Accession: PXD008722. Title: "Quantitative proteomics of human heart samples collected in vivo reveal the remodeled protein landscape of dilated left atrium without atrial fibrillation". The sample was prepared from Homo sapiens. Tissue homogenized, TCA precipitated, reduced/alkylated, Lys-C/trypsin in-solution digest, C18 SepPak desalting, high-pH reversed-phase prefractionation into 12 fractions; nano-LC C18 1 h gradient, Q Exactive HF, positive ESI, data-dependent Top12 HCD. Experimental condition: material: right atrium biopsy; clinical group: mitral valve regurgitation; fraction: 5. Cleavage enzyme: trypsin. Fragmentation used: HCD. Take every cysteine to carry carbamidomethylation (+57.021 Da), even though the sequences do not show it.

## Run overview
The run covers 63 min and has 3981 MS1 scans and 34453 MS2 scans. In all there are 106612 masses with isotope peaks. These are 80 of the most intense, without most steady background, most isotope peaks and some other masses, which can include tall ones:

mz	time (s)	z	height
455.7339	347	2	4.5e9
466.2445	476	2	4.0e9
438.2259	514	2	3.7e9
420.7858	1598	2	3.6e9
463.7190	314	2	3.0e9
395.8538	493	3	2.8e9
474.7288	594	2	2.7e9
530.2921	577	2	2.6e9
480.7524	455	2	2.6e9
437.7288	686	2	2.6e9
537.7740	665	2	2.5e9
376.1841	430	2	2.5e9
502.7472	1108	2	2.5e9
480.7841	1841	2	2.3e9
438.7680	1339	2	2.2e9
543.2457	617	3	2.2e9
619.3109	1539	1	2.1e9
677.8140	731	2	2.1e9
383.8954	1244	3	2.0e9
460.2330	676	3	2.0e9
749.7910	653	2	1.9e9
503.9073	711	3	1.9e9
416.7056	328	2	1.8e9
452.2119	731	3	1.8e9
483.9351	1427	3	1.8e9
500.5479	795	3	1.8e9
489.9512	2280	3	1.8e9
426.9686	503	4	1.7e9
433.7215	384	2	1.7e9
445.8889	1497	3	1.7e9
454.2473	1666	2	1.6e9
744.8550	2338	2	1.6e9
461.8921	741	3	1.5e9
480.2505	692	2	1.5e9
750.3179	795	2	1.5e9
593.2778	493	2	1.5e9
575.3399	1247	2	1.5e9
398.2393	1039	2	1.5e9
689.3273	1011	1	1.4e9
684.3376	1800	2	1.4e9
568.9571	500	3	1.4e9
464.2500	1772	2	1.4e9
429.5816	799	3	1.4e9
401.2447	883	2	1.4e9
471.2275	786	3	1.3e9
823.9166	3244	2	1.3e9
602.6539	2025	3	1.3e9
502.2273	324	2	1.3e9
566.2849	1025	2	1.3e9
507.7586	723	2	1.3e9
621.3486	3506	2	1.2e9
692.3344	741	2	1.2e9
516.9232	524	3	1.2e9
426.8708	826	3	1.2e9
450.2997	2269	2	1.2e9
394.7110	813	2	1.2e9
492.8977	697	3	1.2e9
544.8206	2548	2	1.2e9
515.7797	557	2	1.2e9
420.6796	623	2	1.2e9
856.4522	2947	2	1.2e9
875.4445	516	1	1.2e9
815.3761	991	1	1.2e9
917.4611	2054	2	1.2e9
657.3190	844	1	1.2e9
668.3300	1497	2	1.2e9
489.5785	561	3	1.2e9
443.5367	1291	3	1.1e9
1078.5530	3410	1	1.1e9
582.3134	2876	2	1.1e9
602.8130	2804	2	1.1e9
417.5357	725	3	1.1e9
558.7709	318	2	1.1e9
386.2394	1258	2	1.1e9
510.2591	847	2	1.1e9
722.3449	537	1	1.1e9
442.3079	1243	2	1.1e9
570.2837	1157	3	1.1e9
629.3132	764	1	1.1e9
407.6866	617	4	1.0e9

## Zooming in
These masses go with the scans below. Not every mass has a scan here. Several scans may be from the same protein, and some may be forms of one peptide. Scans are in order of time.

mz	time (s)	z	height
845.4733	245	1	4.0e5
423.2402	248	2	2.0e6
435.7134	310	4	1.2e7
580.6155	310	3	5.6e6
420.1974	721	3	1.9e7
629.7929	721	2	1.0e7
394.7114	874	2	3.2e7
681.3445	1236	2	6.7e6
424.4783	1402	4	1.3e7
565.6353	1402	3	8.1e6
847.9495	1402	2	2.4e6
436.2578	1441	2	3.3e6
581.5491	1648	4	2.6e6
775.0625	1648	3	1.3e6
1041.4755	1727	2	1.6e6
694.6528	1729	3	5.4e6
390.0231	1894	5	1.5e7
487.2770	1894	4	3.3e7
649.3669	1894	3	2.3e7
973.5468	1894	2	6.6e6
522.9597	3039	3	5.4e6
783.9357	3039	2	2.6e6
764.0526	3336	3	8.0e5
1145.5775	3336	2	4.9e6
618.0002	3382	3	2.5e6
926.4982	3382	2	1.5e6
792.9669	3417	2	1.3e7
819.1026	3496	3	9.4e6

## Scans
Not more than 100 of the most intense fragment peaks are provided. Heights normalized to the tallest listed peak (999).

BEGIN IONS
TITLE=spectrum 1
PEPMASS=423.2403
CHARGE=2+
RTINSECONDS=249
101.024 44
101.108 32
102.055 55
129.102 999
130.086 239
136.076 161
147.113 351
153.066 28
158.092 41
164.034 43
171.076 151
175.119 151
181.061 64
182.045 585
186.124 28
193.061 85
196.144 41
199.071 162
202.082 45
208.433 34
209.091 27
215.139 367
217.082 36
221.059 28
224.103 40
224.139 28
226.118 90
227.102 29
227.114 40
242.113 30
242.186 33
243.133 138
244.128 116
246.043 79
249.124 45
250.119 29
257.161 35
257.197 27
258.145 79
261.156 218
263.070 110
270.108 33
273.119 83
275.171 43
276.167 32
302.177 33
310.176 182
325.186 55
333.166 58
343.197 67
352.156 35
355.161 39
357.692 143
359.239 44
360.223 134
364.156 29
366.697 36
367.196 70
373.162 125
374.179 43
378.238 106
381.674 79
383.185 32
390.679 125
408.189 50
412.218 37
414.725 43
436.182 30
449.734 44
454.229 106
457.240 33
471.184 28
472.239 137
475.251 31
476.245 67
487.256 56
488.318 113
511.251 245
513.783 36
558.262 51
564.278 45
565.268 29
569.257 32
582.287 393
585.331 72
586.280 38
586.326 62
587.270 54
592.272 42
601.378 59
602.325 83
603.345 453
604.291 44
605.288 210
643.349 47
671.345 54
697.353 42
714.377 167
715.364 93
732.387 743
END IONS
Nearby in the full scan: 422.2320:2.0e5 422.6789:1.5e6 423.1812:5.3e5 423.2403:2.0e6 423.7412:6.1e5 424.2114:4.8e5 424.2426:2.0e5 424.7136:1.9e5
Peaks accounted for: 147.113 (y_1 +K) | 261.156 (y_2 +N) | 360.223 (y_3 +V) | 488.318 (y_4 +K) | 603.345 (y_5 +D) | 302.177 (y_5 2+) | 732.387 (y_6 +E) | 366.697 (y_6 2+) | 243.133 (b_2 +IE) | 129.102 (y_1-H2O) | 130.086 (y_1-NH3) | 244.128 (y_2-NH3) | 343.197 (y_3-NH3) | 714.377 (y_6-H2O) | 715.364 (y_6-NH3) | 357.692 (y_6-H2O 2+) | 215.139 (a_2) | 414.725 (precursor-NH3 2+) | 457.240 (int(DKVN)) | 472.239 (int(EDKV)) | 101.108 (K immonium) | 102.055 (E immonium)
Candidate: IEDKVNK (99%)
Source protein: Myomesin-3 (MYOM3, Q5VTT5)

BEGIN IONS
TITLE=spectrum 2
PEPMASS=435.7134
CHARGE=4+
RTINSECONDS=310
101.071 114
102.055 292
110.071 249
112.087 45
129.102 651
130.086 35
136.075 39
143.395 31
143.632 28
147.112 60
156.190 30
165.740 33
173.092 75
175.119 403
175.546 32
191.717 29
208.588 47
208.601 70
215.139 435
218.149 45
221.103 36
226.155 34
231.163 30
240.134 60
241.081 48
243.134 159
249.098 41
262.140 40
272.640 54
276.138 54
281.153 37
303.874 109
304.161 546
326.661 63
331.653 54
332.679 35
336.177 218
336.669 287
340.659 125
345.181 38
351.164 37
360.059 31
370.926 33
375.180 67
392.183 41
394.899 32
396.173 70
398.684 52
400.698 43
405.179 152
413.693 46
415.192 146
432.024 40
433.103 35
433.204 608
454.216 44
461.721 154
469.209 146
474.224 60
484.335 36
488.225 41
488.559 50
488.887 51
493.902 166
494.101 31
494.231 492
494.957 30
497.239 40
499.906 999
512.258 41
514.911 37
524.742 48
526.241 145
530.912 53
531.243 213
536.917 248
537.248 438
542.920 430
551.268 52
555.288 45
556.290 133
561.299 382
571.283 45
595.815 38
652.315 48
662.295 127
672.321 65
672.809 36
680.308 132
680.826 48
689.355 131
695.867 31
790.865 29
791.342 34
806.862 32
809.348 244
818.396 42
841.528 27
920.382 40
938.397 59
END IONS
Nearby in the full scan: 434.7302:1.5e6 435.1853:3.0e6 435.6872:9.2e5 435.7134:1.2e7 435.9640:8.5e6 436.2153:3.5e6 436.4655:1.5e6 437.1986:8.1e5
Peaks accounted for: 175.119 (y_1 +R) | 304.161 (y_2 +E) | 433.204 (y_3 +E) | 561.299 (y_4 +K) | 281.153 (y_4 2+) | 689.355 (y_5 +Q) | 345.181 (y_5 2+) | 818.396 (y_6 +E) | 474.224 (y_7 2+ +E) | 680.826 (y_10 2+ +RQE) | 454.216 (y_10 3+) | 499.906 (y_11 3+ +H) | 375.180 (y_11 4+) | 542.920 (y_12 3+ +E) | 243.134 (b_2 +LE) | 332.679 (b_5 2+ +HRQ) | 461.721 (b_7 2+ +EE) | 526.241 (b_8 2+ +E) | 351.164 (b_8 3+) | 415.192 (y_3-H2O) | 272.640 (y_4-NH3 2+) | 336.177 (y_5-H2O 2+) | 336.669 (y_5-NH3 2+) | 400.698 (y_6-H2O 2+) | 215.139 (a_2) | 551.268 (int(EHRQ)) | 101.071 (Q immonium) | 102.055 (E immonium) | 110.071 (H immonium) | 112.087 (R-NH3 immonium)
Candidate: LEHRQEEEQKEER (99%)
Source protein: Myomesin-3 (MYOM3, Q5VTT5)

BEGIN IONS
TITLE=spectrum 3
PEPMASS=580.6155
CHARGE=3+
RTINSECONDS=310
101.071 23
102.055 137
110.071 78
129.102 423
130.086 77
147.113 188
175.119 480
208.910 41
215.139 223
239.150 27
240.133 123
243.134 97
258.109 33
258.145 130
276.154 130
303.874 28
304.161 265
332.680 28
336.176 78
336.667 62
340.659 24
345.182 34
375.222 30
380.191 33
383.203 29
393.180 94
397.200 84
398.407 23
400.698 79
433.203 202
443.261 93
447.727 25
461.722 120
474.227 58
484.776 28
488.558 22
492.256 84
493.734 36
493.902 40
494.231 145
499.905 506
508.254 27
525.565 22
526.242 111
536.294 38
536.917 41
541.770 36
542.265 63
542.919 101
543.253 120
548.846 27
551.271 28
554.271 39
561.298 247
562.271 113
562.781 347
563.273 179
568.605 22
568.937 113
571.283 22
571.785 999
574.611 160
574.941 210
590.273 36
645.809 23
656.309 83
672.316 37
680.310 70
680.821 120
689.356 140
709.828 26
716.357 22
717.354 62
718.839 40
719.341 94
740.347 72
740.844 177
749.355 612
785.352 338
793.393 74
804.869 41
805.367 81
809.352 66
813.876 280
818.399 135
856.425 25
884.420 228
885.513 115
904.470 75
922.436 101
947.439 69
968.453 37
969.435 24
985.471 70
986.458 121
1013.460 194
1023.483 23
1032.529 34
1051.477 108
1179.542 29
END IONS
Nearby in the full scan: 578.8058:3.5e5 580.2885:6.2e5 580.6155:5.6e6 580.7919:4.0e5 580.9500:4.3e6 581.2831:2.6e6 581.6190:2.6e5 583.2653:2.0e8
The same neutral mass as scan 2, in a different charge state and at about the same time. Recurring here: that scan's y_4, y_5, y_5 2+, y_6, y_7 2+, y_10 2+, y_11 3+ and y_12 3+.
Peaks accounted for: 175.119 (y_1 +R) | 304.161 (y_2 +E) | 433.203 (y_3 +E) | 561.298 (y_4 +K) | 689.356 (y_5 +Q) | 345.182 (y_5 2+) | 818.399 (y_6 +E) | 947.439 (y_7 +E) | 474.227 (y_7 2+) | 680.821 (y_10 2+ +RQE) | 749.355 (y_11 2+ +H) | 499.905 (y_11 3+) | 813.876 (y_12 2+ +E) | 542.919 (y_12 3+) | 243.134 (b_2 +LE) | 380.191 (b_3 +H) | 536.294 (b_4 +R) | 332.680 (b_5 2+ +Q) | 793.393 (b_6 +E) | 397.200 (b_6 2+) | 922.436 (b_7 +E) | 461.722 (b_7 2+) | 1051.477 (b_8 +E) | 526.242 (b_8 2+) | 1179.542 (b_9 +Q) | 590.273 (b_9 2+) | 718.839 (b_11 2+ +KE) | 336.176 (y_5-H2O 2+) | 336.667 (y_5-NH3 2+) | 400.698 (y_6-H2O 2+) | 672.316 (y_10-NH3 2+) | 740.347 (y_11-H2O 2+) | 740.844 (y_11-NH3 2+) | 804.869 (y_12-H2O 2+) | 805.367 (y_12-NH3 2+) | 645.809 (b_10-NH3 2+) | 709.828 (b_11-H2O 2+) | 215.139 (a_2) | 1023.483 (a_8) | 574.611 (precursor-H2O 3+) | 574.941 (precursor-NH3 3+) | 240.133 (int(KE-H2O)) | 258.109 (int(QE)) | 258.145 (int(KE)) | 543.253 (int(RQEE)) | 551.271 (int(EHRQ)) | 101.071 (Q immonium) | 102.055 (E immonium) | 110.071 (H immonium)
Candidate: LEHRQEEEQKEER (99%)
Source protein: Myomesin-3 (MYOM3, Q5VTT5)

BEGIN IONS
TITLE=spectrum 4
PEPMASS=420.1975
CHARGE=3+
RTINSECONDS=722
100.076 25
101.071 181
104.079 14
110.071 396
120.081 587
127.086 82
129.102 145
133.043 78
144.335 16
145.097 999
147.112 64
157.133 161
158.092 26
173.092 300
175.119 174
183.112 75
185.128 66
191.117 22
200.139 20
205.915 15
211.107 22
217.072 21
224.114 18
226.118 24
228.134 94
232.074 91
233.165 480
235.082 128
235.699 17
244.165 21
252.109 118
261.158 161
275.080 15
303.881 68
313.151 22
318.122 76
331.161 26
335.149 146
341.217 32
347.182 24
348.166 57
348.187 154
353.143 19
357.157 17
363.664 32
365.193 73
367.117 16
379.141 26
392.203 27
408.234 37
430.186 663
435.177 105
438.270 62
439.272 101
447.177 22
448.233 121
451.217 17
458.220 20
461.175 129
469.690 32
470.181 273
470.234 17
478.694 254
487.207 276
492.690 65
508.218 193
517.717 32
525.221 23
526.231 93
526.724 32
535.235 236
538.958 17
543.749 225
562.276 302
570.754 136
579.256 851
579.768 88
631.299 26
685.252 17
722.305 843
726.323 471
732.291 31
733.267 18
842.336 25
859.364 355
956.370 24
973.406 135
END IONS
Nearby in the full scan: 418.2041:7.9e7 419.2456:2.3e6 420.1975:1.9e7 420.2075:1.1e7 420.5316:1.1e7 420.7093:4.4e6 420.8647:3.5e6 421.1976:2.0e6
Peaks accounted for: 175.119 (y_1 +R) | 335.149 (y_2 +C) | 448.233 (y_3 +L) | 562.276 (y_4 +N) | 722.305 (y_5 +C) | 859.364 (y_6 +H) | 430.186 (y_6 2+) | 973.406 (y_7 +N) | 487.207 (y_7 2+) | 543.749 (y_8 2+ +L) | 173.092 (b_2 +TA) | 158.092 (y_1-NH3) | 318.122 (y_2-NH3) | 353.143 (y_5-NH3 2+) | 842.336 (y_6-NH3) | 478.694 (y_7-NH3 2+) | 535.235 (y_8-NH3 2+) | 570.754 (y_9-NH3 2+) | 145.097 (a_2) | 157.133 (int(AL-CO)) | 185.128 (int(AL)) | 200.139 (int(LN-CO)) | 224.114 (int(NH-CO)) | 228.134 (int(LN)) | 252.109 (int(NH)) | 275.080 (int(CN)) | 365.193 (int(LNH)) | 525.221 (int(LNHC)) | 110.071 (H immonium) | 133.043 (C(cam) immonium)
Candidate: TALNHCNLCR (99%)
Source protein: Dynamin-like GTPase OPA1, mitochondrial (OPA1, O60313)

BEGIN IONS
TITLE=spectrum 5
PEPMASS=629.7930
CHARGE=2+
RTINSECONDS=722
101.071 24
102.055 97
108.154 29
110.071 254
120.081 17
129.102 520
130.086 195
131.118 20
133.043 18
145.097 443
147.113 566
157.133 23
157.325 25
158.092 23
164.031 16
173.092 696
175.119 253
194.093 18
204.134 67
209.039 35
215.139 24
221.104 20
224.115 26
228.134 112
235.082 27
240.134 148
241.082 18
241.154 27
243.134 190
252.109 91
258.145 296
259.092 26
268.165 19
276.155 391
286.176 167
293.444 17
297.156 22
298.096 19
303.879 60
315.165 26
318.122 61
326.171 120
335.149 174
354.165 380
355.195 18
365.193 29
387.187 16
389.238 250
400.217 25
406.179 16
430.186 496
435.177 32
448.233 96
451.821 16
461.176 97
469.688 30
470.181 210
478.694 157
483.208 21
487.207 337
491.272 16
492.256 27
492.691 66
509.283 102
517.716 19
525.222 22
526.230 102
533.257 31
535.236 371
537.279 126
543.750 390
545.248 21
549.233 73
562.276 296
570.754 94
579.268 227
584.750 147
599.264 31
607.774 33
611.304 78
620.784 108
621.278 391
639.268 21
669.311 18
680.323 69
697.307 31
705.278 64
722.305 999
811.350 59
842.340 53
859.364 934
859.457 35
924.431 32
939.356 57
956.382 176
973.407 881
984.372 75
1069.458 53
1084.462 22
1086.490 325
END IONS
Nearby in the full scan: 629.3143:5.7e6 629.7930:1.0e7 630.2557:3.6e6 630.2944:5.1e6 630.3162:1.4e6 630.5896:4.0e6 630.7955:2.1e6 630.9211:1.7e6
Same neutral mass as scan 4, at another charge and at about the same time. Shared peaks include that scan's y_3, y_4, y_5, y_6, y_6 2+, y_7, y_7 2+ and y_8 2+.
Peaks accounted for: 175.119 (y_1 +R) | 335.149 (y_2 +C) | 448.233 (y_3 +L) | 562.276 (y_4 +N) | 722.305 (y_5 +C) | 859.364 (y_6 +H) | 430.186 (y_6 2+) | 973.407 (y_7 +N) | 487.207 (y_7 2+) | 1086.490 (y_8 +L) | 543.750 (y_8 2+) | 579.268 (y_9 2+ +A) | 173.092 (b_2 +TA) | 286.176 (b_3 +L) | 400.217 (b_4 +N) | 537.279 (b_5 +H) | 697.307 (b_6 +C) | 811.350 (b_7 +N) | 406.179 (b_7 2+) | 924.431 (b_8 +L) | 1084.462 (b_9 +C) | 158.092 (y_1-NH3) | 318.122 (y_2-NH3) | 545.248 (y_4-NH3) | 705.278 (y_5-NH3) | 842.340 (y_6-NH3) | 956.382 (y_7-NH3) | 478.694 (y_7-NH3 2+) | 1069.458 (y_8-NH3) | 535.236 (y_8-NH3 2+) | 570.754 (y_9-NH3 2+) | 268.165 (b_3-H2O) | 145.097 (a_2) | 509.283 (a_5) | 669.311 (a_6) | 620.784 (precursor-H2O 2+) | 621.278 (precursor-NH3 2+) | 224.115 (int(NH-CO)) | 228.134 (int(LN)) | 252.109 (int(NH)) | 298.096 (int(HC)) | 365.193 (int(LNH)) | 525.222 (int(LNHC)) | 110.071 (H immonium) | 133.043 (C(cam) immonium)
Candidate: TALNHCNLCR (99%)
Source protein: Dynamin-like GTPase OPA1, mitochondrial (OPA1, O60313)

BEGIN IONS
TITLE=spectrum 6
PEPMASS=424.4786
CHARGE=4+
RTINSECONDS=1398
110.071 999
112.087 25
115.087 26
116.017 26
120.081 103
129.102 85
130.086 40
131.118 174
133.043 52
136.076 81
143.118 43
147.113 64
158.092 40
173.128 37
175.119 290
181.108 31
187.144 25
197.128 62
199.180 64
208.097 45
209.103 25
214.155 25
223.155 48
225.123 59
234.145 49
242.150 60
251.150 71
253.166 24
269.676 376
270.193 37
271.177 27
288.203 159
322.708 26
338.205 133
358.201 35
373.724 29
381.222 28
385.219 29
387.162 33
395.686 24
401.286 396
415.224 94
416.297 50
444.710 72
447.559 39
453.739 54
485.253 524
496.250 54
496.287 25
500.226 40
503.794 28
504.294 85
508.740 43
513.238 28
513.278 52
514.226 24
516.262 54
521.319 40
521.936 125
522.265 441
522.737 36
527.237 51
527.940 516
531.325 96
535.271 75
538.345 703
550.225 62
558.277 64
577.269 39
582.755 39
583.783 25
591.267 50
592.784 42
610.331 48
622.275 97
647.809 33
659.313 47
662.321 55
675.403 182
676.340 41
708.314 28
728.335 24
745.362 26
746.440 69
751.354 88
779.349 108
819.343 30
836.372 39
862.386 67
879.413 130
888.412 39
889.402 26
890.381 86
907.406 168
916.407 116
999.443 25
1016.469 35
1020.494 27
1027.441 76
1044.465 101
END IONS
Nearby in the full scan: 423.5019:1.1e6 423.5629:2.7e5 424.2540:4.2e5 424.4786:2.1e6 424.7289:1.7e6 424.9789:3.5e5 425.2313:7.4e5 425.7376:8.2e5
Peaks accounted for: 175.119 (y_1 +R) | 288.203 (y_2 +I) | 401.286 (y_3 +L) | 538.345 (y_4 +H) | 269.676 (y_4 2+) | 675.403 (y_5 +H) | 338.205 (y_5 2+) | 746.440 (y_6 +A) | 373.724 (y_6 2+) | 453.739 (y_7 2+ +C) | 535.271 (y_8 2+ +Y) | 592.784 (y_9 2+ +D) | 447.559 (y_10 3+ +R) | 485.253 (y_11 3+ +L) | 527.940 (y_12 3+ +Q) | 242.150 (b_2 +LQ) | 1020.494 (b_8) | 647.809 (b_10 2+ +HH) | 158.092 (y_1-NH3) | 270.193 (y_2-H2O) | 271.177 (y_2-NH3) | 521.319 (y_4-NH3) | 583.783 (y_9-H2O 2+) | 662.321 (y_10-NH3 2+) | 225.123 (b_2-NH3) | 214.155 (a_2) | 181.108 (int(AH-CO)) | 209.103 (int(AH)) | 223.155 (int(HL-CO)) | 251.150 (int(HL)) | 385.219 (int(LRD)) | 513.278 (int(QLRD)) | 110.071 (H immonium) | 112.087 (R-NH3 immonium) | 133.043 (C(cam) immonium) | 136.076 (Y immonium)
Candidate: LQLRDYCAHHLIR (99%)
Source protein: NADH dehydrogenase [ubiquinone] 1 beta subcomplex subunit 7 (NDUFB7, P17568)

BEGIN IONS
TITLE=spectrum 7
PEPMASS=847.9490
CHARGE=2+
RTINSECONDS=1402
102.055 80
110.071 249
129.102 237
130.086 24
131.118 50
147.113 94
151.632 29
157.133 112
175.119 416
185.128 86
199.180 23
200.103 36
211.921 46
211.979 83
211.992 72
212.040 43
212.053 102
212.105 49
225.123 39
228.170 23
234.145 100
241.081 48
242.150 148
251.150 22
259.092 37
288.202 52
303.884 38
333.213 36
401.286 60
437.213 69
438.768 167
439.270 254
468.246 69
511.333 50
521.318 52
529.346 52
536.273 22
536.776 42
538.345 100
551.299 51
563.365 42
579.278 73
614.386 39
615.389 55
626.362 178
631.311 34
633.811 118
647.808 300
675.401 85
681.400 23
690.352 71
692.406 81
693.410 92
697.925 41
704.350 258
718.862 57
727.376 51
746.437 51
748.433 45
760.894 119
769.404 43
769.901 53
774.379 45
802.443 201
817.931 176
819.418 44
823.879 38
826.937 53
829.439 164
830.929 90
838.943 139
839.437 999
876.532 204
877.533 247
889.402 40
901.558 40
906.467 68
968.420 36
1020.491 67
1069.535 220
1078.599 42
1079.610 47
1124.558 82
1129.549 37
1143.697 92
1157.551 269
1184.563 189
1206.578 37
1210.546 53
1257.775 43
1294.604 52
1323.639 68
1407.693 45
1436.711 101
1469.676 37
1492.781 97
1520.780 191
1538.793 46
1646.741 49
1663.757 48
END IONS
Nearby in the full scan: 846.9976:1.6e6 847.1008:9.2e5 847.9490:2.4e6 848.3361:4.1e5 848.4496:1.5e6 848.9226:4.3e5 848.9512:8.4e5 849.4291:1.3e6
Same neutral mass as scan 6, at another charge and at about the same time. The peaks in common include scan 6's b_8, b_10 2+, y_1, y_2, y_3, y_4, y_5 and y_6.
Peaks accounted for: 175.119 (y_1 +R) | 288.202 (y_2 +I) | 401.286 (y_3 +L) | 538.345 (y_4 +H) | 675.401 (y_5 +H) | 746.437 (y_6 +A) | 906.467 (y_7 +C) | 1069.535 (y_8 +Y) | 1184.563 (y_9 +D) | 727.376 (y_11 2+ +LR) | 242.150 (b_2 +LQ) | 511.333 (b_4 +LR) | 626.362 (b_5 +D) | 1020.491 (b_8 +YCA) | 1157.551 (b_9 +H) | 579.278 (b_9 2+) | 1294.604 (b_10 +H) | 647.808 (b_10 2+) | 1407.693 (b_11 +L) | 704.350 (b_11 2+) | 1520.780 (b_12 +I) | 760.894 (b_12 2+) | 521.318 (y_4-NH3) | 1323.639 (y_10-NH3) | 1436.711 (y_11-NH3) | 718.862 (y_11-NH3 2+) | 225.123 (b_2-NH3) | 1129.549 (a_9) | 1492.781 (a_12) | 838.943 (precursor-H2O 2+) | 839.437 (precursor-NH3 2+) | 251.150 (int(HL)) | 110.071 (H immonium)
Candidate: LQLRDYCAHHLIR (99%)
Source protein: NADH dehydrogenase [ubiquinone] 1 beta subcomplex subunit 7 (NDUFB7, P17568)

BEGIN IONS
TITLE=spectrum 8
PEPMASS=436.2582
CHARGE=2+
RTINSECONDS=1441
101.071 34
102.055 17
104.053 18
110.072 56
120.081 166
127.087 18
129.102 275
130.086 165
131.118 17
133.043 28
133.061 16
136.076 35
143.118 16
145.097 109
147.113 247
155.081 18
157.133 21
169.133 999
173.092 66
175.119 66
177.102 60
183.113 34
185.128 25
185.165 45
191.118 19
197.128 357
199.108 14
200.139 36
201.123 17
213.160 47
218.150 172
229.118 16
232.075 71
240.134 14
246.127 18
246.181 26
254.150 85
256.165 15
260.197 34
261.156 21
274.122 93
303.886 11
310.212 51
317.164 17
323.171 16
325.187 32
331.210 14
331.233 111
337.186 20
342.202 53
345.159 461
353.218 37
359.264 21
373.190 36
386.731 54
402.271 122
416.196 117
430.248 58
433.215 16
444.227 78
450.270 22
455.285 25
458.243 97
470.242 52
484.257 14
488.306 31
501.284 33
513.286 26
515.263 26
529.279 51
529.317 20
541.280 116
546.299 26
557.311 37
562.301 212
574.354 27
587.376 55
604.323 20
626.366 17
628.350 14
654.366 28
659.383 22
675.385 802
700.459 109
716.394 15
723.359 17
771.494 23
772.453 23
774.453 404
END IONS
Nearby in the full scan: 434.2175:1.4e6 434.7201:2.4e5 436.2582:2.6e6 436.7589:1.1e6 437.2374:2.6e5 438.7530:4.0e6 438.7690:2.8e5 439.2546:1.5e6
Peaks accounted for: 147.113 (y_1 +K) | 218.150 (y_2 +A) | 331.233 (y_3 +L) | 402.271 (y_4 +A) | 562.301 (y_5 +C) | 675.385 (y_6 +L) | 774.453 (y_7 +V) | 197.128 (b_2 +PV) | 310.212 (b_3 +L) | 470.242 (b_4 +C) | 541.280 (b_5 +A) | 654.366 (b_6 +L) | 129.102 (y_1-H2O) | 130.086 (y_1-NH3) | 200.139 (y_2-H2O) | 201.123 (y_2-NH3) | 169.133 (a_2) | 513.286 (a_5) | 626.366 (a_6) | 157.133 (int(AL-CO)) | 185.128 (int(AL)) | 185.165 (int(VL-CO)) | 213.160 (int(VL)) | 232.075 (int(CA)) | 246.127 (int(LC-CO)) | 256.165 (int(ALA)) | 274.122 (int(LC)) | 345.159 (int(LCA)) | 373.190 (int(VLC)) | 416.196 (int(CALA)) | 444.227 (int(VLCA)) | 458.243 (int(LCAL)) | 133.043 (C(cam) immonium)
Candidate: PVLCALAK (99%)
Source protein: Aldo-keto reductase family 1 member C1 (AKR1C1, Q04828) (or a close relative)

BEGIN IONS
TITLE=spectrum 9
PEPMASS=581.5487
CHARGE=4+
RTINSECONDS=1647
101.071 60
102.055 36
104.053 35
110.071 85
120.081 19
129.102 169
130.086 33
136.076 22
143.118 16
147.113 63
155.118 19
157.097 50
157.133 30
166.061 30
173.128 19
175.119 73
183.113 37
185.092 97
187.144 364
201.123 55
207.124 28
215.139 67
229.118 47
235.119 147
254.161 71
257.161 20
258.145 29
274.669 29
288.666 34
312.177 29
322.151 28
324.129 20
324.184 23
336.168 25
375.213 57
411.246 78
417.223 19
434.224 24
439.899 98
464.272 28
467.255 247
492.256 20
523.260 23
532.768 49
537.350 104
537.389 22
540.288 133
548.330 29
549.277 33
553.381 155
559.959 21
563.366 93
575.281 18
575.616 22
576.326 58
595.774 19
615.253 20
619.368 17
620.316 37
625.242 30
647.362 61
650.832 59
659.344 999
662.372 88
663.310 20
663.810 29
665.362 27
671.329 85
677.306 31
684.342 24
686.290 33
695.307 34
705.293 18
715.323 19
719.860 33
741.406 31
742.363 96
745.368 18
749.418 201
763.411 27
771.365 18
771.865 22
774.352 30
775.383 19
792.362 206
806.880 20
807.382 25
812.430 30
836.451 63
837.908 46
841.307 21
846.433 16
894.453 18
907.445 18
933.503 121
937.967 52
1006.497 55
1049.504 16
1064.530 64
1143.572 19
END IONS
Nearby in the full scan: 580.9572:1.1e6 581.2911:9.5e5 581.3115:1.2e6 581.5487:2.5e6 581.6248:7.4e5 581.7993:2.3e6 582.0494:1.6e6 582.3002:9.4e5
Peaks accounted for: 175.119 (y_1 +R) | 312.177 (y_2 +H) | 411.246 (y_3 +V) | 540.288 (y_4 +E) | 671.329 (y_5 +M) | 336.168 (y_5 2+) | 742.363 (y_6 +A) | 1064.530 (y_9 +PPQ) | 532.768 (y_9 2+) | 659.344 (y_11 2+ +PR) | 439.899 (y_11 3+) | 745.368 (y_13 2+ +GD) | 837.908 (y_16 2+ +GGA) | 894.453 (y_17 2+ +L) | 937.967 (y_18 2+ +S) | 215.139 (b_2 +TL) | 763.411 (b_8) | 1006.497 (b_11 +AGD) | 523.260 (y_4-NH3) | 650.832 (y_11-NH3 2+) | 187.144 (a_2) | 173.128 (int(SL-CO)) | 183.113 (int(SL-H2O)) | 201.123 (int(SL)) | 207.124 (int(PH-CO)) | 229.118 (int(EV)) | 235.119 (int(PH)) | 254.161 (int(PR)) | 258.145 (int(SLG)) | 322.151 (int(PHS)) | 492.256 (int(PHSLG)) | 549.277 (int(PHSLGG)) | 576.326 (int(PRPPQ)) | 647.362 (int(PRPPQA)) | 101.071 (Q immonium) | 102.055 (E immonium) | 104.053 (M immonium) | 110.071 (H immonium)
Candidate: TLPHSLGGAGDPRPPQAMEVHR (99%)
Source protein: Myomesin-3 (MYOM3, Q5VTT5)

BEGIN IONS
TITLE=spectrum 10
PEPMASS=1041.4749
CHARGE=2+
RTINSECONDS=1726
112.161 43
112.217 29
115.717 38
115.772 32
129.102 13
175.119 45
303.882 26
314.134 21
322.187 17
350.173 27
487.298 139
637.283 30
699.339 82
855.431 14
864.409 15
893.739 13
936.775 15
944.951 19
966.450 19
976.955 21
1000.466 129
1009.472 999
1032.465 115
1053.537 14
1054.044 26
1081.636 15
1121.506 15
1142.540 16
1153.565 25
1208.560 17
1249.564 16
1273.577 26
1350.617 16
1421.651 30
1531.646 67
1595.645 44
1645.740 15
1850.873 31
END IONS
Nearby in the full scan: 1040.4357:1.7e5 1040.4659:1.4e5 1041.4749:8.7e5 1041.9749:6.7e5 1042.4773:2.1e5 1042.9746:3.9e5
Peaks accounted for: 175.119 (y_1 +R) | 487.298 (y_4 +AQL) | 864.409 (y_7 +MMD) | 1121.506 (y_9 +QE) | 1249.564 (y_10 +Q) | 1350.617 (y_11 +T) | 1421.651 (y_12 +A) | 976.955 (y_16 2+) | 1595.645 (b_13) | 944.951 (y_16-CH4SO 2+) | 1531.646 (b_13-CH4SO) | 1009.472 (precursor-CH4SO 2+) | 1032.465 (precursor-H2O 2+)
Candidate: EREM[Oxidation]VATQQEMMDAQLR (99%)
Source protein: NADH dehydrogenase [ubiquinone] 1 beta subcomplex subunit 7 (NDUFB7, P17568)

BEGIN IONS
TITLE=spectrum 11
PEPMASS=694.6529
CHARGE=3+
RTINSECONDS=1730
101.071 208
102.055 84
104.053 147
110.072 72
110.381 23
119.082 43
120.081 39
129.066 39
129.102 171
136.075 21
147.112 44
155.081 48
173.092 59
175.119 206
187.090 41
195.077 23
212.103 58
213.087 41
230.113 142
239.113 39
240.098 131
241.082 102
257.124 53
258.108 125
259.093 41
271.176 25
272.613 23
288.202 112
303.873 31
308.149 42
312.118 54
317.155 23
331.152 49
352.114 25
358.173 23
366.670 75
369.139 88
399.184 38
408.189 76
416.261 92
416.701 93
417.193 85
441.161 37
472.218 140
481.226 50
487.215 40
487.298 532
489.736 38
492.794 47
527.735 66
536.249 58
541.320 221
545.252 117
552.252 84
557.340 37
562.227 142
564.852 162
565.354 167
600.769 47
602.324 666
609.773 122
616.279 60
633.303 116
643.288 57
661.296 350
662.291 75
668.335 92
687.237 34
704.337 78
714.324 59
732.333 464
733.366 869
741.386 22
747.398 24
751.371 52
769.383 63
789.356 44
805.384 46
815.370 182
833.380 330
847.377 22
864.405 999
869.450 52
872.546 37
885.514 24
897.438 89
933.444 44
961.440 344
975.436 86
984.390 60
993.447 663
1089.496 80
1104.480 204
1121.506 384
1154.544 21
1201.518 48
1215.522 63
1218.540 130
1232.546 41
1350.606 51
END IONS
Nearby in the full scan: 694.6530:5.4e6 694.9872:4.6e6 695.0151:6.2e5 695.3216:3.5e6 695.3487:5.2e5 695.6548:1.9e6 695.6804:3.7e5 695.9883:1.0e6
Same neutral mass as scan 10, in a different charge state and at about the same time. Shared peaks include scan 10's y_1, y_4, y_7, y_9 and y_11.
Peaks accounted for: 175.119 (y_1 +R) | 288.202 (y_2 +L) | 416.261 (y_3 +Q) | 487.298 (y_4 +A) | 602.324 (y_5 +D) | 733.366 (y_6 +M) | 864.405 (y_7 +M) | 993.447 (y_8 +E) | 1121.506 (y_9 +Q) | 1350.606 (y_11 +TQ) | 562.227 (b_4) | 661.296 (b_5 +V) | 331.152 (b_5 2+) | 732.333 (b_6 +A) | 366.670 (b_6 2+) | 833.380 (b_7 +T) | 417.193 (b_7 2+) | 961.440 (b_8 +Q) | 481.226 (b_8 2+) | 1089.496 (b_9 +Q) | 545.252 (b_9 2+) | 1218.540 (b_10 +E) | 609.773 (b_10 2+) | 271.176 (y_2-NH3) | 847.377 (y_7-NH3) | 975.436 (y_8-H2O) | 1104.480 (y_9-NH3) | 552.252 (y_9-H2O 2+) | 1232.546 (y_10-NH3) | 616.279 (y_10-H2O 2+) | 272.613 (b_4-H2O 2+) | 643.288 (b_5-H2O) | 668.335 (b_6-CH4SO) | 714.324 (b_6-H2O) | 769.383 (b_7-CH4SO) | 815.370 (b_7-H2O) | 408.189 (b_7-H2O 2+) | 897.438 (b_8-CH4SO) | 472.218 (b_8-H2O 2+) | 536.249 (b_9-H2O 2+) | 1154.544 (b_10-CH4SO) | 1201.518 (b_10-NH3) | 600.769 (b_10-H2O 2+) | 102.055 (a_1) | 633.303 (a_5) | 704.337 (a_6) | 805.384 (a_7) | 933.444 (a_8) | 155.081 (int(AT-H2O)) | 173.092 (int(AT)) | 212.103 (int(TQ-H2O)) | 230.113 (int(TQ)) | 240.098 (int(QE-H2O)) | 257.124 (int(QQ)) | 258.108 (int(QE)) | 358.173 (int(TQQ)) | 487.215 (int(TQQE)) | 101.071 (Q immonium) | 104.053 (M immonium)
Candidate: EREM[Oxidation]VATQQEMMDAQLR (98%)
Source protein: NADH dehydrogenase [ubiquinone] 1 beta subcomplex subunit 7 (NDUFB7, P17568)

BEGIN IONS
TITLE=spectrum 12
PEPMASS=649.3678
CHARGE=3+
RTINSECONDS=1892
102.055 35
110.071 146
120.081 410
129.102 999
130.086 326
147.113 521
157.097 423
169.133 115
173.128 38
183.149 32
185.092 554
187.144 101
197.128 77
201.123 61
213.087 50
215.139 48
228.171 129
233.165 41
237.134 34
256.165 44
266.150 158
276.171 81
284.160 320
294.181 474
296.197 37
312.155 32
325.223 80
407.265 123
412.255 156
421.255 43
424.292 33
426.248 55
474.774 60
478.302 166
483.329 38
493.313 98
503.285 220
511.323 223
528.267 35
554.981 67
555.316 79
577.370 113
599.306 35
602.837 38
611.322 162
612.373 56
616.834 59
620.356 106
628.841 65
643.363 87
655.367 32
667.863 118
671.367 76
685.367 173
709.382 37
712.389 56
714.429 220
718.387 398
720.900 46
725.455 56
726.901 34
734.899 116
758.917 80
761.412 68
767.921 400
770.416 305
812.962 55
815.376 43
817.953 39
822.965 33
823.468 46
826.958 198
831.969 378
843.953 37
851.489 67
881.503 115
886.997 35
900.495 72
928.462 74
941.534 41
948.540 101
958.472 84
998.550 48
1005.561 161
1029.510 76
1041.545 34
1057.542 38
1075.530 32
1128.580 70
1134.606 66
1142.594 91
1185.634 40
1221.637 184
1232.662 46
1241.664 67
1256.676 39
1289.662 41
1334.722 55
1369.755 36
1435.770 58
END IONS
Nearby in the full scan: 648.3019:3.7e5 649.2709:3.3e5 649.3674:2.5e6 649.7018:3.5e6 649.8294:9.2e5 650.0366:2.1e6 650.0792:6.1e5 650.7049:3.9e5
Peaks accounted for: 147.113 (y_1 +K) | 294.181 (y_2 +F) | 407.265 (y_3 +L) | 478.302 (y_4 +A) | 577.370 (y_5 +V) | 714.429 (y_6 +H) | 851.489 (y_7 +H) | 426.248 (y_7 2+) | 948.540 (y_8 +P) | 474.774 (y_8 2+) | 1005.561 (y_9 +G) | 503.285 (y_9 2+) | 1134.606 (y_10 +E) | 1221.637 (y_11 +S) | 611.322 (y_11 2+) | 1334.722 (y_12 +L) | 667.863 (y_12 2+) | 1435.770 (y_13 +T) | 718.387 (y_13 2+) | 767.921 (y_14 2+ +V) | 831.969 (y_15 2+ +K) | 554.981 (y_15 3+) | 881.503 (y_16 2+ +V) | 620.356 (y_17 3+ +P) | 185.092 (b_2 +SP) | 284.160 (b_3 +V) | 412.255 (b_4 +K) | 511.323 (b_5 +V) | 256.165 (b_5 2+) | 612.373 (b_6 +T) | 725.455 (b_7 +L) | 941.534 (b_9 +SE) | 998.550 (b_10 +G) | 1232.662 (b_12 +PH) | 616.834 (b_12 2+) | 685.367 (b_13 2+ +H) | 734.899 (b_14 2+ +V) | 770.416 (b_15 2+ +A) | 826.958 (b_16 2+ +L) | 900.495 (b_17 2+ +F) | 129.102 (y_1-H2O) | 130.086 (y_1-NH3) | 276.171 (y_2-H2O) | 709.382 (y_13-H2O 2+) | 758.917 (y_14-H2O 2+) | 822.965 (y_15-H2O 2+) | 266.150 (b_3-H2O) | 493.313 (b_5-H2O) | 761.412 (b_15-H2O 2+) | 817.953 (b_16-H2O 2+) | 157.097 (a_2) | 483.329 (a_5) | 643.363 (precursor-H2O 3+) | 169.133 (int(PV-CO)) | 173.128 (int(VT-CO)) | 187.144 (int(TL-CO)) | 197.128 (int(PV)) | 201.123 (int(VT)) | 215.139 (int(TL)) | 228.171 (int(VK)) | 237.134 (int(HV)) | 325.223 (int(PVK)) | 421.255 (int(HVAL)) | 424.292 (int(PVKV)) | 655.367 (int(PHHVAL)) | 102.055 (E immonium) | 110.071 (H immonium) | 120.081 (F immonium) | 555.316 (y_15 3+ iso1) | 823.468 (y_15-H2O 2+ iso1)
Candidate: SPVKVTLSEGPHHVALFK (99%)
Source protein: Dynamin-like GTPase OPA1, mitochondrial (OPA1, O60313)

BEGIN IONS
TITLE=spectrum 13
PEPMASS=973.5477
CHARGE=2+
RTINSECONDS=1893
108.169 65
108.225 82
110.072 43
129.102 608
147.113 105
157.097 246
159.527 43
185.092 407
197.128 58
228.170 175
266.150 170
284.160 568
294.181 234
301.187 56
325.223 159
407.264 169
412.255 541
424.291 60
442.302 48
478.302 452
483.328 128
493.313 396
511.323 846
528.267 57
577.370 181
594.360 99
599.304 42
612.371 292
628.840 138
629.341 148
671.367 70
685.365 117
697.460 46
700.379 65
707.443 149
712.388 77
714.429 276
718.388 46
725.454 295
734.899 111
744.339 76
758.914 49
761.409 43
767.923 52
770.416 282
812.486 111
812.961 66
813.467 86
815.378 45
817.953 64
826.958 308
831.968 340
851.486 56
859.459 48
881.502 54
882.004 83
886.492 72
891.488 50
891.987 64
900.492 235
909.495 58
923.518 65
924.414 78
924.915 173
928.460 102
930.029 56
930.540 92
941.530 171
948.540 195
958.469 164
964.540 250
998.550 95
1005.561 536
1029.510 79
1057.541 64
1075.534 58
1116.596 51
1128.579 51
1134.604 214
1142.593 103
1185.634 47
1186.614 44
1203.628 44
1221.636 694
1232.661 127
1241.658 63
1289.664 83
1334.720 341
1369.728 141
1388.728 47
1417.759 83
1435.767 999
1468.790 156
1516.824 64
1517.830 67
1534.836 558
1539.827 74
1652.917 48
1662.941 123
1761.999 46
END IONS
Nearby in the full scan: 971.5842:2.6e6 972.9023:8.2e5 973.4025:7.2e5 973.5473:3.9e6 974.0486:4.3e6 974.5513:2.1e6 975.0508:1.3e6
The same neutral mass as scan 12, at another charge and at about the same time. Shared peaks include that scan's y_10, y_11, y_12, y_13, y_13 2+, y_14 2+, y_15 2+ and y_16 2+.
Peaks accounted for: 147.113 (y_1 +K) | 294.181 (y_2 +F) | 407.264 (y_3 +L) | 478.302 (y_4 +A) | 577.370 (y_5 +V) | 714.429 (y_6 +H) | 851.486 (y_7 +H) | 948.540 (y_8 +P) | 1005.561 (y_9 +G) | 1134.604 (y_10 +E) | 1221.636 (y_11 +S) | 1334.720 (y_12 +L) | 1435.767 (y_13 +T) | 718.388 (y_13 2+) | 1534.836 (y_14 +V) | 767.923 (y_14 2+) | 1662.941 (y_15 +K) | 831.968 (y_15 2+) | 1761.999 (y_16 +V) | 881.502 (y_16 2+) | 930.029 (y_17 2+ +P) | 185.092 (b_2 +SP) | 284.160 (b_3 +V) | 412.255 (b_4 +K) | 511.323 (b_5 +V) | 612.371 (b_6 +T) | 725.454 (b_7 +L) | 812.486 (b_8 +S) | 941.530 (b_9 +E) | 998.550 (b_10 +G) | 1232.661 (b_12 +PH) | 1369.728 (b_13 +H) | 685.365 (b_13 2+) | 1468.790 (b_14 +V) | 734.899 (b_14 2+) | 1539.827 (b_15 +A) | 770.416 (b_15 2+) | 1652.917 (b_16 +L) | 826.958 (b_16 2+) | 900.492 (b_17 2+ +F) | 129.102 (y_1-H2O) | 1116.596 (y_10-H2O) | 1203.628 (y_11-H2O) | 1417.759 (y_13-H2O) | 1516.824 (y_14-H2O) | 758.914 (y_14-H2O 2+) | 266.150 (b_3-H2O) | 493.313 (b_5-H2O) | 594.360 (b_6-H2O) | 707.443 (b_7-H2O) | 923.518 (b_9-H2O) | 761.409 (b_15-H2O 2+) | 817.953 (b_16-H2O 2+) | 891.488 (b_17-H2O 2+) | 891.987 (b_17-NH3 2+) | 157.097 (a_2) | 483.328 (a_5) | 697.460 (a_7) | 964.540 (precursor-H2O 2+) | 197.128 (int(PV)) | 228.170 (int(VK)) | 325.223 (int(PVK)) | 424.291 (int(PVKV)) | 442.302 (int(KVTL)) | 110.072 (H immonium) | 882.004 (y_16 2+ iso1) | 1517.830 (y_14-H2O iso1)
Candidate: SPVKVTLSEGPHHVALFK (99%)
Source protein: Dynamin-like GTPase OPA1, mitochondrial (OPA1, O60313)

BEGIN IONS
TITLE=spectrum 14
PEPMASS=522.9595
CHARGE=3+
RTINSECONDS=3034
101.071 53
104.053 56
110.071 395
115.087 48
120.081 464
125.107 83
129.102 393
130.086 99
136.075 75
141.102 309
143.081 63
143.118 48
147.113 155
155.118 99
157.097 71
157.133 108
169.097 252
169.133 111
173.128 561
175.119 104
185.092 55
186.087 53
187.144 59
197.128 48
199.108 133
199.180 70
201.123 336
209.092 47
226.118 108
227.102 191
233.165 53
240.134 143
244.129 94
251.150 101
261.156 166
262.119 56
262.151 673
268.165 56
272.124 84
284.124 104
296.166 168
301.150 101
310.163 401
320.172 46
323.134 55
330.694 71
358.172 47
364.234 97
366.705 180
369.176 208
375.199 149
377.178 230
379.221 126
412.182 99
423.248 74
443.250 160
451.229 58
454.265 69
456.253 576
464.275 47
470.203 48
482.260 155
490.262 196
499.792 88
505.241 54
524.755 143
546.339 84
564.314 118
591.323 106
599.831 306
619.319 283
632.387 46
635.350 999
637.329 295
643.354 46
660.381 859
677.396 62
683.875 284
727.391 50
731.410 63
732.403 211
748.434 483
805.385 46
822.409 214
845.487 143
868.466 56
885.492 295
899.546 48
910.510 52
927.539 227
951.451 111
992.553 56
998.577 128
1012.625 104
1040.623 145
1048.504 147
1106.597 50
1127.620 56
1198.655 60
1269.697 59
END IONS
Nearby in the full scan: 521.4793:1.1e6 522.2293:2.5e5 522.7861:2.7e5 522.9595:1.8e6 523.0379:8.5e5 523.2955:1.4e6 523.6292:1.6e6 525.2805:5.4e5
Peaks accounted for: 147.113 (y_1 +K) | 261.156 (y_2 +N) | 375.199 (y_3 +N) | 635.350 (y_5 +IF) | 748.434 (y_6 +L) | 885.492 (y_7 +H) | 443.250 (y_7 2+) | 998.577 (y_8 +L) | 499.792 (y_8 2+) | 1127.620 (y_9 +E) | 564.314 (y_9 2+) | 1198.655 (y_10 +A) | 599.831 (y_10 2+) | 1269.697 (y_11 +A) | 683.875 (y_12 2+ +P) | 456.253 (y_12 3+) | 727.391 (y_13 2+ +S) | 201.123 (b_2 +LS) | 129.102 (y_1-H2O) | 130.086 (y_1-NH3) | 244.129 (y_2-NH3) | 358.172 (y_3-NH3) | 505.241 (y_4-NH3) | 731.410 (y_6-NH3) | 868.466 (y_7-NH3) | 591.323 (y_10-NH3 2+) | 173.128 (a_2) | 240.134 (int(PAA)) | 272.124 (int(AAE)) | 364.234 (int(LHL)) | 369.176 (int(PAAE)) | 451.229 (int(AELH)) | 482.260 (int(PAAEL)) | 619.319 (int(PAAELH)) | 110.071 (H immonium) | 120.081 (F immonium)
Candidate: LSPAAELHLIFNNK (99%)
Source protein: Myomesin-3 (MYOM3, Q5VTT5)

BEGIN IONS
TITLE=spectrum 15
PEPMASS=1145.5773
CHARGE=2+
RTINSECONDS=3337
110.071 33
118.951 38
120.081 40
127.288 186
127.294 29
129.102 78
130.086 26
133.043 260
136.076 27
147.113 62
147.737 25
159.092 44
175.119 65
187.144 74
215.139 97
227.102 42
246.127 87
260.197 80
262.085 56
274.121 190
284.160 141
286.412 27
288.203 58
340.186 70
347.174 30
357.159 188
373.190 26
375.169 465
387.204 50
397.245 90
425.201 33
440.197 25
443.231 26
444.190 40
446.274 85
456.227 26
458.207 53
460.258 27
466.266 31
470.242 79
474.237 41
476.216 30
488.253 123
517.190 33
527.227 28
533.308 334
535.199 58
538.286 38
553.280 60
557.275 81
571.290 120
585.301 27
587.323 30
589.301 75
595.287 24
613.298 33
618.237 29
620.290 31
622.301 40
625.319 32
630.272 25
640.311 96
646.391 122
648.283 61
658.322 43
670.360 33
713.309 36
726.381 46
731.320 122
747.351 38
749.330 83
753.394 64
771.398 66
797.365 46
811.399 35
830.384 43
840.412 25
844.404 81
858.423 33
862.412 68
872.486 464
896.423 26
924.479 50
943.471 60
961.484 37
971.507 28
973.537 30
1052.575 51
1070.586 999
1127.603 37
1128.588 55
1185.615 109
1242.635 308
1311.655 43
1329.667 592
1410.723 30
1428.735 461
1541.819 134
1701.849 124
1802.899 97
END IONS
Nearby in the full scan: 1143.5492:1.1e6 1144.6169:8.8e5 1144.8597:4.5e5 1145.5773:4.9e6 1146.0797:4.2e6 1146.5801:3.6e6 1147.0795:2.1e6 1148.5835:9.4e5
Peaks accounted for: 147.113 (y_1 +K) | 260.197 (y_2 +L) | 446.274 (y_3 +W) | 533.308 (y_4 +S) | 646.391 (y_5 +I) | 872.486 (y_7 +PE) | 973.537 (y_8 +T) | 1070.586 (y_9 +P) | 1185.615 (y_10 +D) | 1242.635 (y_11 +G) | 1329.667 (y_12 +S) | 1428.735 (y_13 +V) | 1541.819 (y_14 +I) | 1701.849 (y_15 +C) | 1802.899 (y_16 +T) | 215.139 (b_2 +TL) | 375.169 (b_3 +C) | 488.253 (b_4 +L) | 589.301 (b_5 +T) | 749.330 (b_6 +C) | 862.412 (b_7 +I) | 961.484 (b_8 +V) | 129.102 (y_1-H2O) | 130.086 (y_1-NH3) | 1052.575 (y_9-H2O) | 1311.655 (y_12-H2O) | 1410.723 (y_13-H2O) | 357.159 (b_3-H2O) | 470.242 (b_4-H2O) | 571.290 (b_5-H2O) | 731.320 (b_6-H2O) | 844.404 (b_7-H2O) | 943.471 (b_8-H2O) | 187.144 (a_2) | 347.174 (a_3) | 460.258 (a_4) | 227.102 (int(PE)) | 246.127 (int(LC-CO)) | 262.085 (int(TC)) | 274.121 (int(LC)) | 340.186 (int(PEI)) | 373.190 (int(CIV)) | 387.204 (int(LCL)) | 425.201 (int(PTPE)) | 474.237 (int(TCIV)) | 535.199 (int(CLTC)) | 538.286 (int(PTPEI)) | 613.298 (int(PEISW)) | 625.319 (int(PTPEIS)) | 726.381 (int(PEISWL)) | 133.043 (C(cam) immonium) | 159.092 (W immonium)
Candidate: TLCLTCIVSGDPTPEISWLK (99%)
Source protein: Myomesin-3 (MYOM3, Q5VTT5)

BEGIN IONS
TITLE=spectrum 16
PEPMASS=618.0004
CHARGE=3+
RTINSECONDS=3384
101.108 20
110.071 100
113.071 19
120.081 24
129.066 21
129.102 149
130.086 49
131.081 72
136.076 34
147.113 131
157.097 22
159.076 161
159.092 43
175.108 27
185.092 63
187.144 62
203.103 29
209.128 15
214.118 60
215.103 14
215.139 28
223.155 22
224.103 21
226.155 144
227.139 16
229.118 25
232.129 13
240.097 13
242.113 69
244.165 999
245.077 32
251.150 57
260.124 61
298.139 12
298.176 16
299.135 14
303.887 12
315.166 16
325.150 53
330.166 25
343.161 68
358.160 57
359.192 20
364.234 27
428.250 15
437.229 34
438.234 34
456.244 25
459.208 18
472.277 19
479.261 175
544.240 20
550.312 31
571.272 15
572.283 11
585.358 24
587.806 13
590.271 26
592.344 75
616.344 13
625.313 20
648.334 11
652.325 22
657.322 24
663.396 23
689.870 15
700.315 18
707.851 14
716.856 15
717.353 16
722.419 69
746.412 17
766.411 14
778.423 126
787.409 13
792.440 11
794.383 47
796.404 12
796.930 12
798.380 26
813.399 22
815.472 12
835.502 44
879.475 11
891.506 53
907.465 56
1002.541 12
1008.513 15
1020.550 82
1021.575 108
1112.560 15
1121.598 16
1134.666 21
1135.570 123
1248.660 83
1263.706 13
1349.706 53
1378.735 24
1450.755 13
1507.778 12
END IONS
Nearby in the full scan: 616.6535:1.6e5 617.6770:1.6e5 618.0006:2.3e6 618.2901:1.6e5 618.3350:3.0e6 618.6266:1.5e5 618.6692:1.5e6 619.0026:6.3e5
Peaks accounted for: 147.113 (y_1 +K) | 244.165 (y_2 +P) | 359.192 (y_3 +D) | 472.277 (y_4 +L) | 585.358 (y_5 +I) | 722.419 (y_6 +H) | 835.502 (y_7 +L) | 1021.575 (y_8 +W) | 1134.666 (y_9 +I) | 1263.706 (y_10 +E) | 1378.735 (y_11 +D) | 689.870 (y_11 2+) | 746.412 (y_12 2+ +L) | 796.930 (y_13 2+ +T) | 159.076 (b_2 +TG) | 260.124 (b_3 +T) | 129.102 (y_1-H2O) | 130.086 (y_1-NH3) | 226.155 (y_2-H2O) | 227.139 (y_2-NH3) | 242.113 (b_3-H2O) | 343.161 (b_4-H2O) | 456.244 (b_5-H2O) | 571.272 (b_6-H2O) | 700.315 (b_7-H2O) | 813.399 (b_8-H2O) | 1112.560 (b_10-H2O) | 625.313 (b_11-H2O 2+) | 131.081 (a_2) | 232.129 (a_3) | 175.108 (int(TT-CO)) | 185.092 (int(TT-H2O)) | 187.144 (int(TL-CO)) | 203.103 (int(TT)) | 215.139 (int(TL)) | 223.155 (int(LH-CO)) | 229.118 (int(LD)) | 245.077 (int(DE)) | 251.150 (int(LH)) | 330.166 (int(TLD)) | 358.160 (int(LDE)) | 364.234 (int(LHI)) | 437.229 (int(WLH)) | 459.208 (int(TLDE)) | 479.261 (int(HILD)) | 544.240 (int(DEIW)) | 550.312 (int(IWLH)) | 101.108 (K immonium) | 110.071 (H immonium) | 159.092 (W immonium)
Candidate: TGTTLDEIWLHILDPK (99%)
Source protein: Myomesin-3 (MYOM3, Q5VTT5)

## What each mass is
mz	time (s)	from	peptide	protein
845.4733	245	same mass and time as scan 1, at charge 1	IEDKVNK	MYOM3
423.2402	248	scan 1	IEDKVNK	MYOM3
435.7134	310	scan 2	LEHRQEEEQKEER	MYOM3
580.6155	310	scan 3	LEHRQEEEQKEER	MYOM3
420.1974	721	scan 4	TALNHCNLCR	OPA1
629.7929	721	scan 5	TALNHCNLCR	OPA1
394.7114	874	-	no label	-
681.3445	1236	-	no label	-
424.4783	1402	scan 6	LQLRDYCAHHLIR	NDUFB7
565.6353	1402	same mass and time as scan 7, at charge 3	LQLRDYCAHHLIR	NDUFB7
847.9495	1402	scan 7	LQLRDYCAHHLIR	NDUFB7
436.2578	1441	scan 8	PVLCALAK	AKR1C1 (or a close relative)
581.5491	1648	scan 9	TLPHSLGGAGDPRPPQAMEVHR	MYOM3
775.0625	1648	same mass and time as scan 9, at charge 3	TLPHSLGGAGDPRPPQAMEVHR	MYOM3
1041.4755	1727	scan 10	EREM[Oxidation]VATQQEMMDAQLR	NDUFB7
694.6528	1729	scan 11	EREM[Oxidation]VATQQEMMDAQLR	NDUFB7
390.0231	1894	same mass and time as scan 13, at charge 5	SPVKVTLSEGPHHVALFK	OPA1
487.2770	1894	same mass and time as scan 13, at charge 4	SPVKVTLSEGPHHVALFK	OPA1
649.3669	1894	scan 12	SPVKVTLSEGPHHVALFK	OPA1
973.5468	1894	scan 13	SPVKVTLSEGPHHVALFK	OPA1
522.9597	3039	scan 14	LSPAAELHLIFNNK	MYOM3
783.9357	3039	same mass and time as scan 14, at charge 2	LSPAAELHLIFNNK	MYOM3
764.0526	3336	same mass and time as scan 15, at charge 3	TLCLTCIVSGDPTPEISWLK	MYOM3
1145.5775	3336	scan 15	TLCLTCIVSGDPTPEISWLK	MYOM3
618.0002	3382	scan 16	TGTTLDEIWLHILDPK	MYOM3
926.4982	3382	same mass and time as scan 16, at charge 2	TGTTLDEIWLHILDPK	MYOM3
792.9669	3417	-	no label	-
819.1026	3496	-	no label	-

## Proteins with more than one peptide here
- Scans 1, 2, 3, 9, 14, 15 and 16: 6 peptides of Myomesin-3 (MYOM3, Q5VTT5). These scans cover residues 2-36, 947-953, 1031-1044, 1269-1284 and 1351-1370 of its 1437 residues.
- Scans 4, 5, 12 and 13: 2 peptides of Dynamin-like GTPase OPA1, mitochondrial (OPA1, O60313). These scans cover residues 325-342 and 848-857 of its 960 residues.
- Scans 6, 7, 10 and 11: 2 peptides of NADH dehydrogenase [ubiquinone] 1 beta subcomplex subunit 7 (NDUFB7, P17568). These scans cover residues 36-65 of its 137 residues.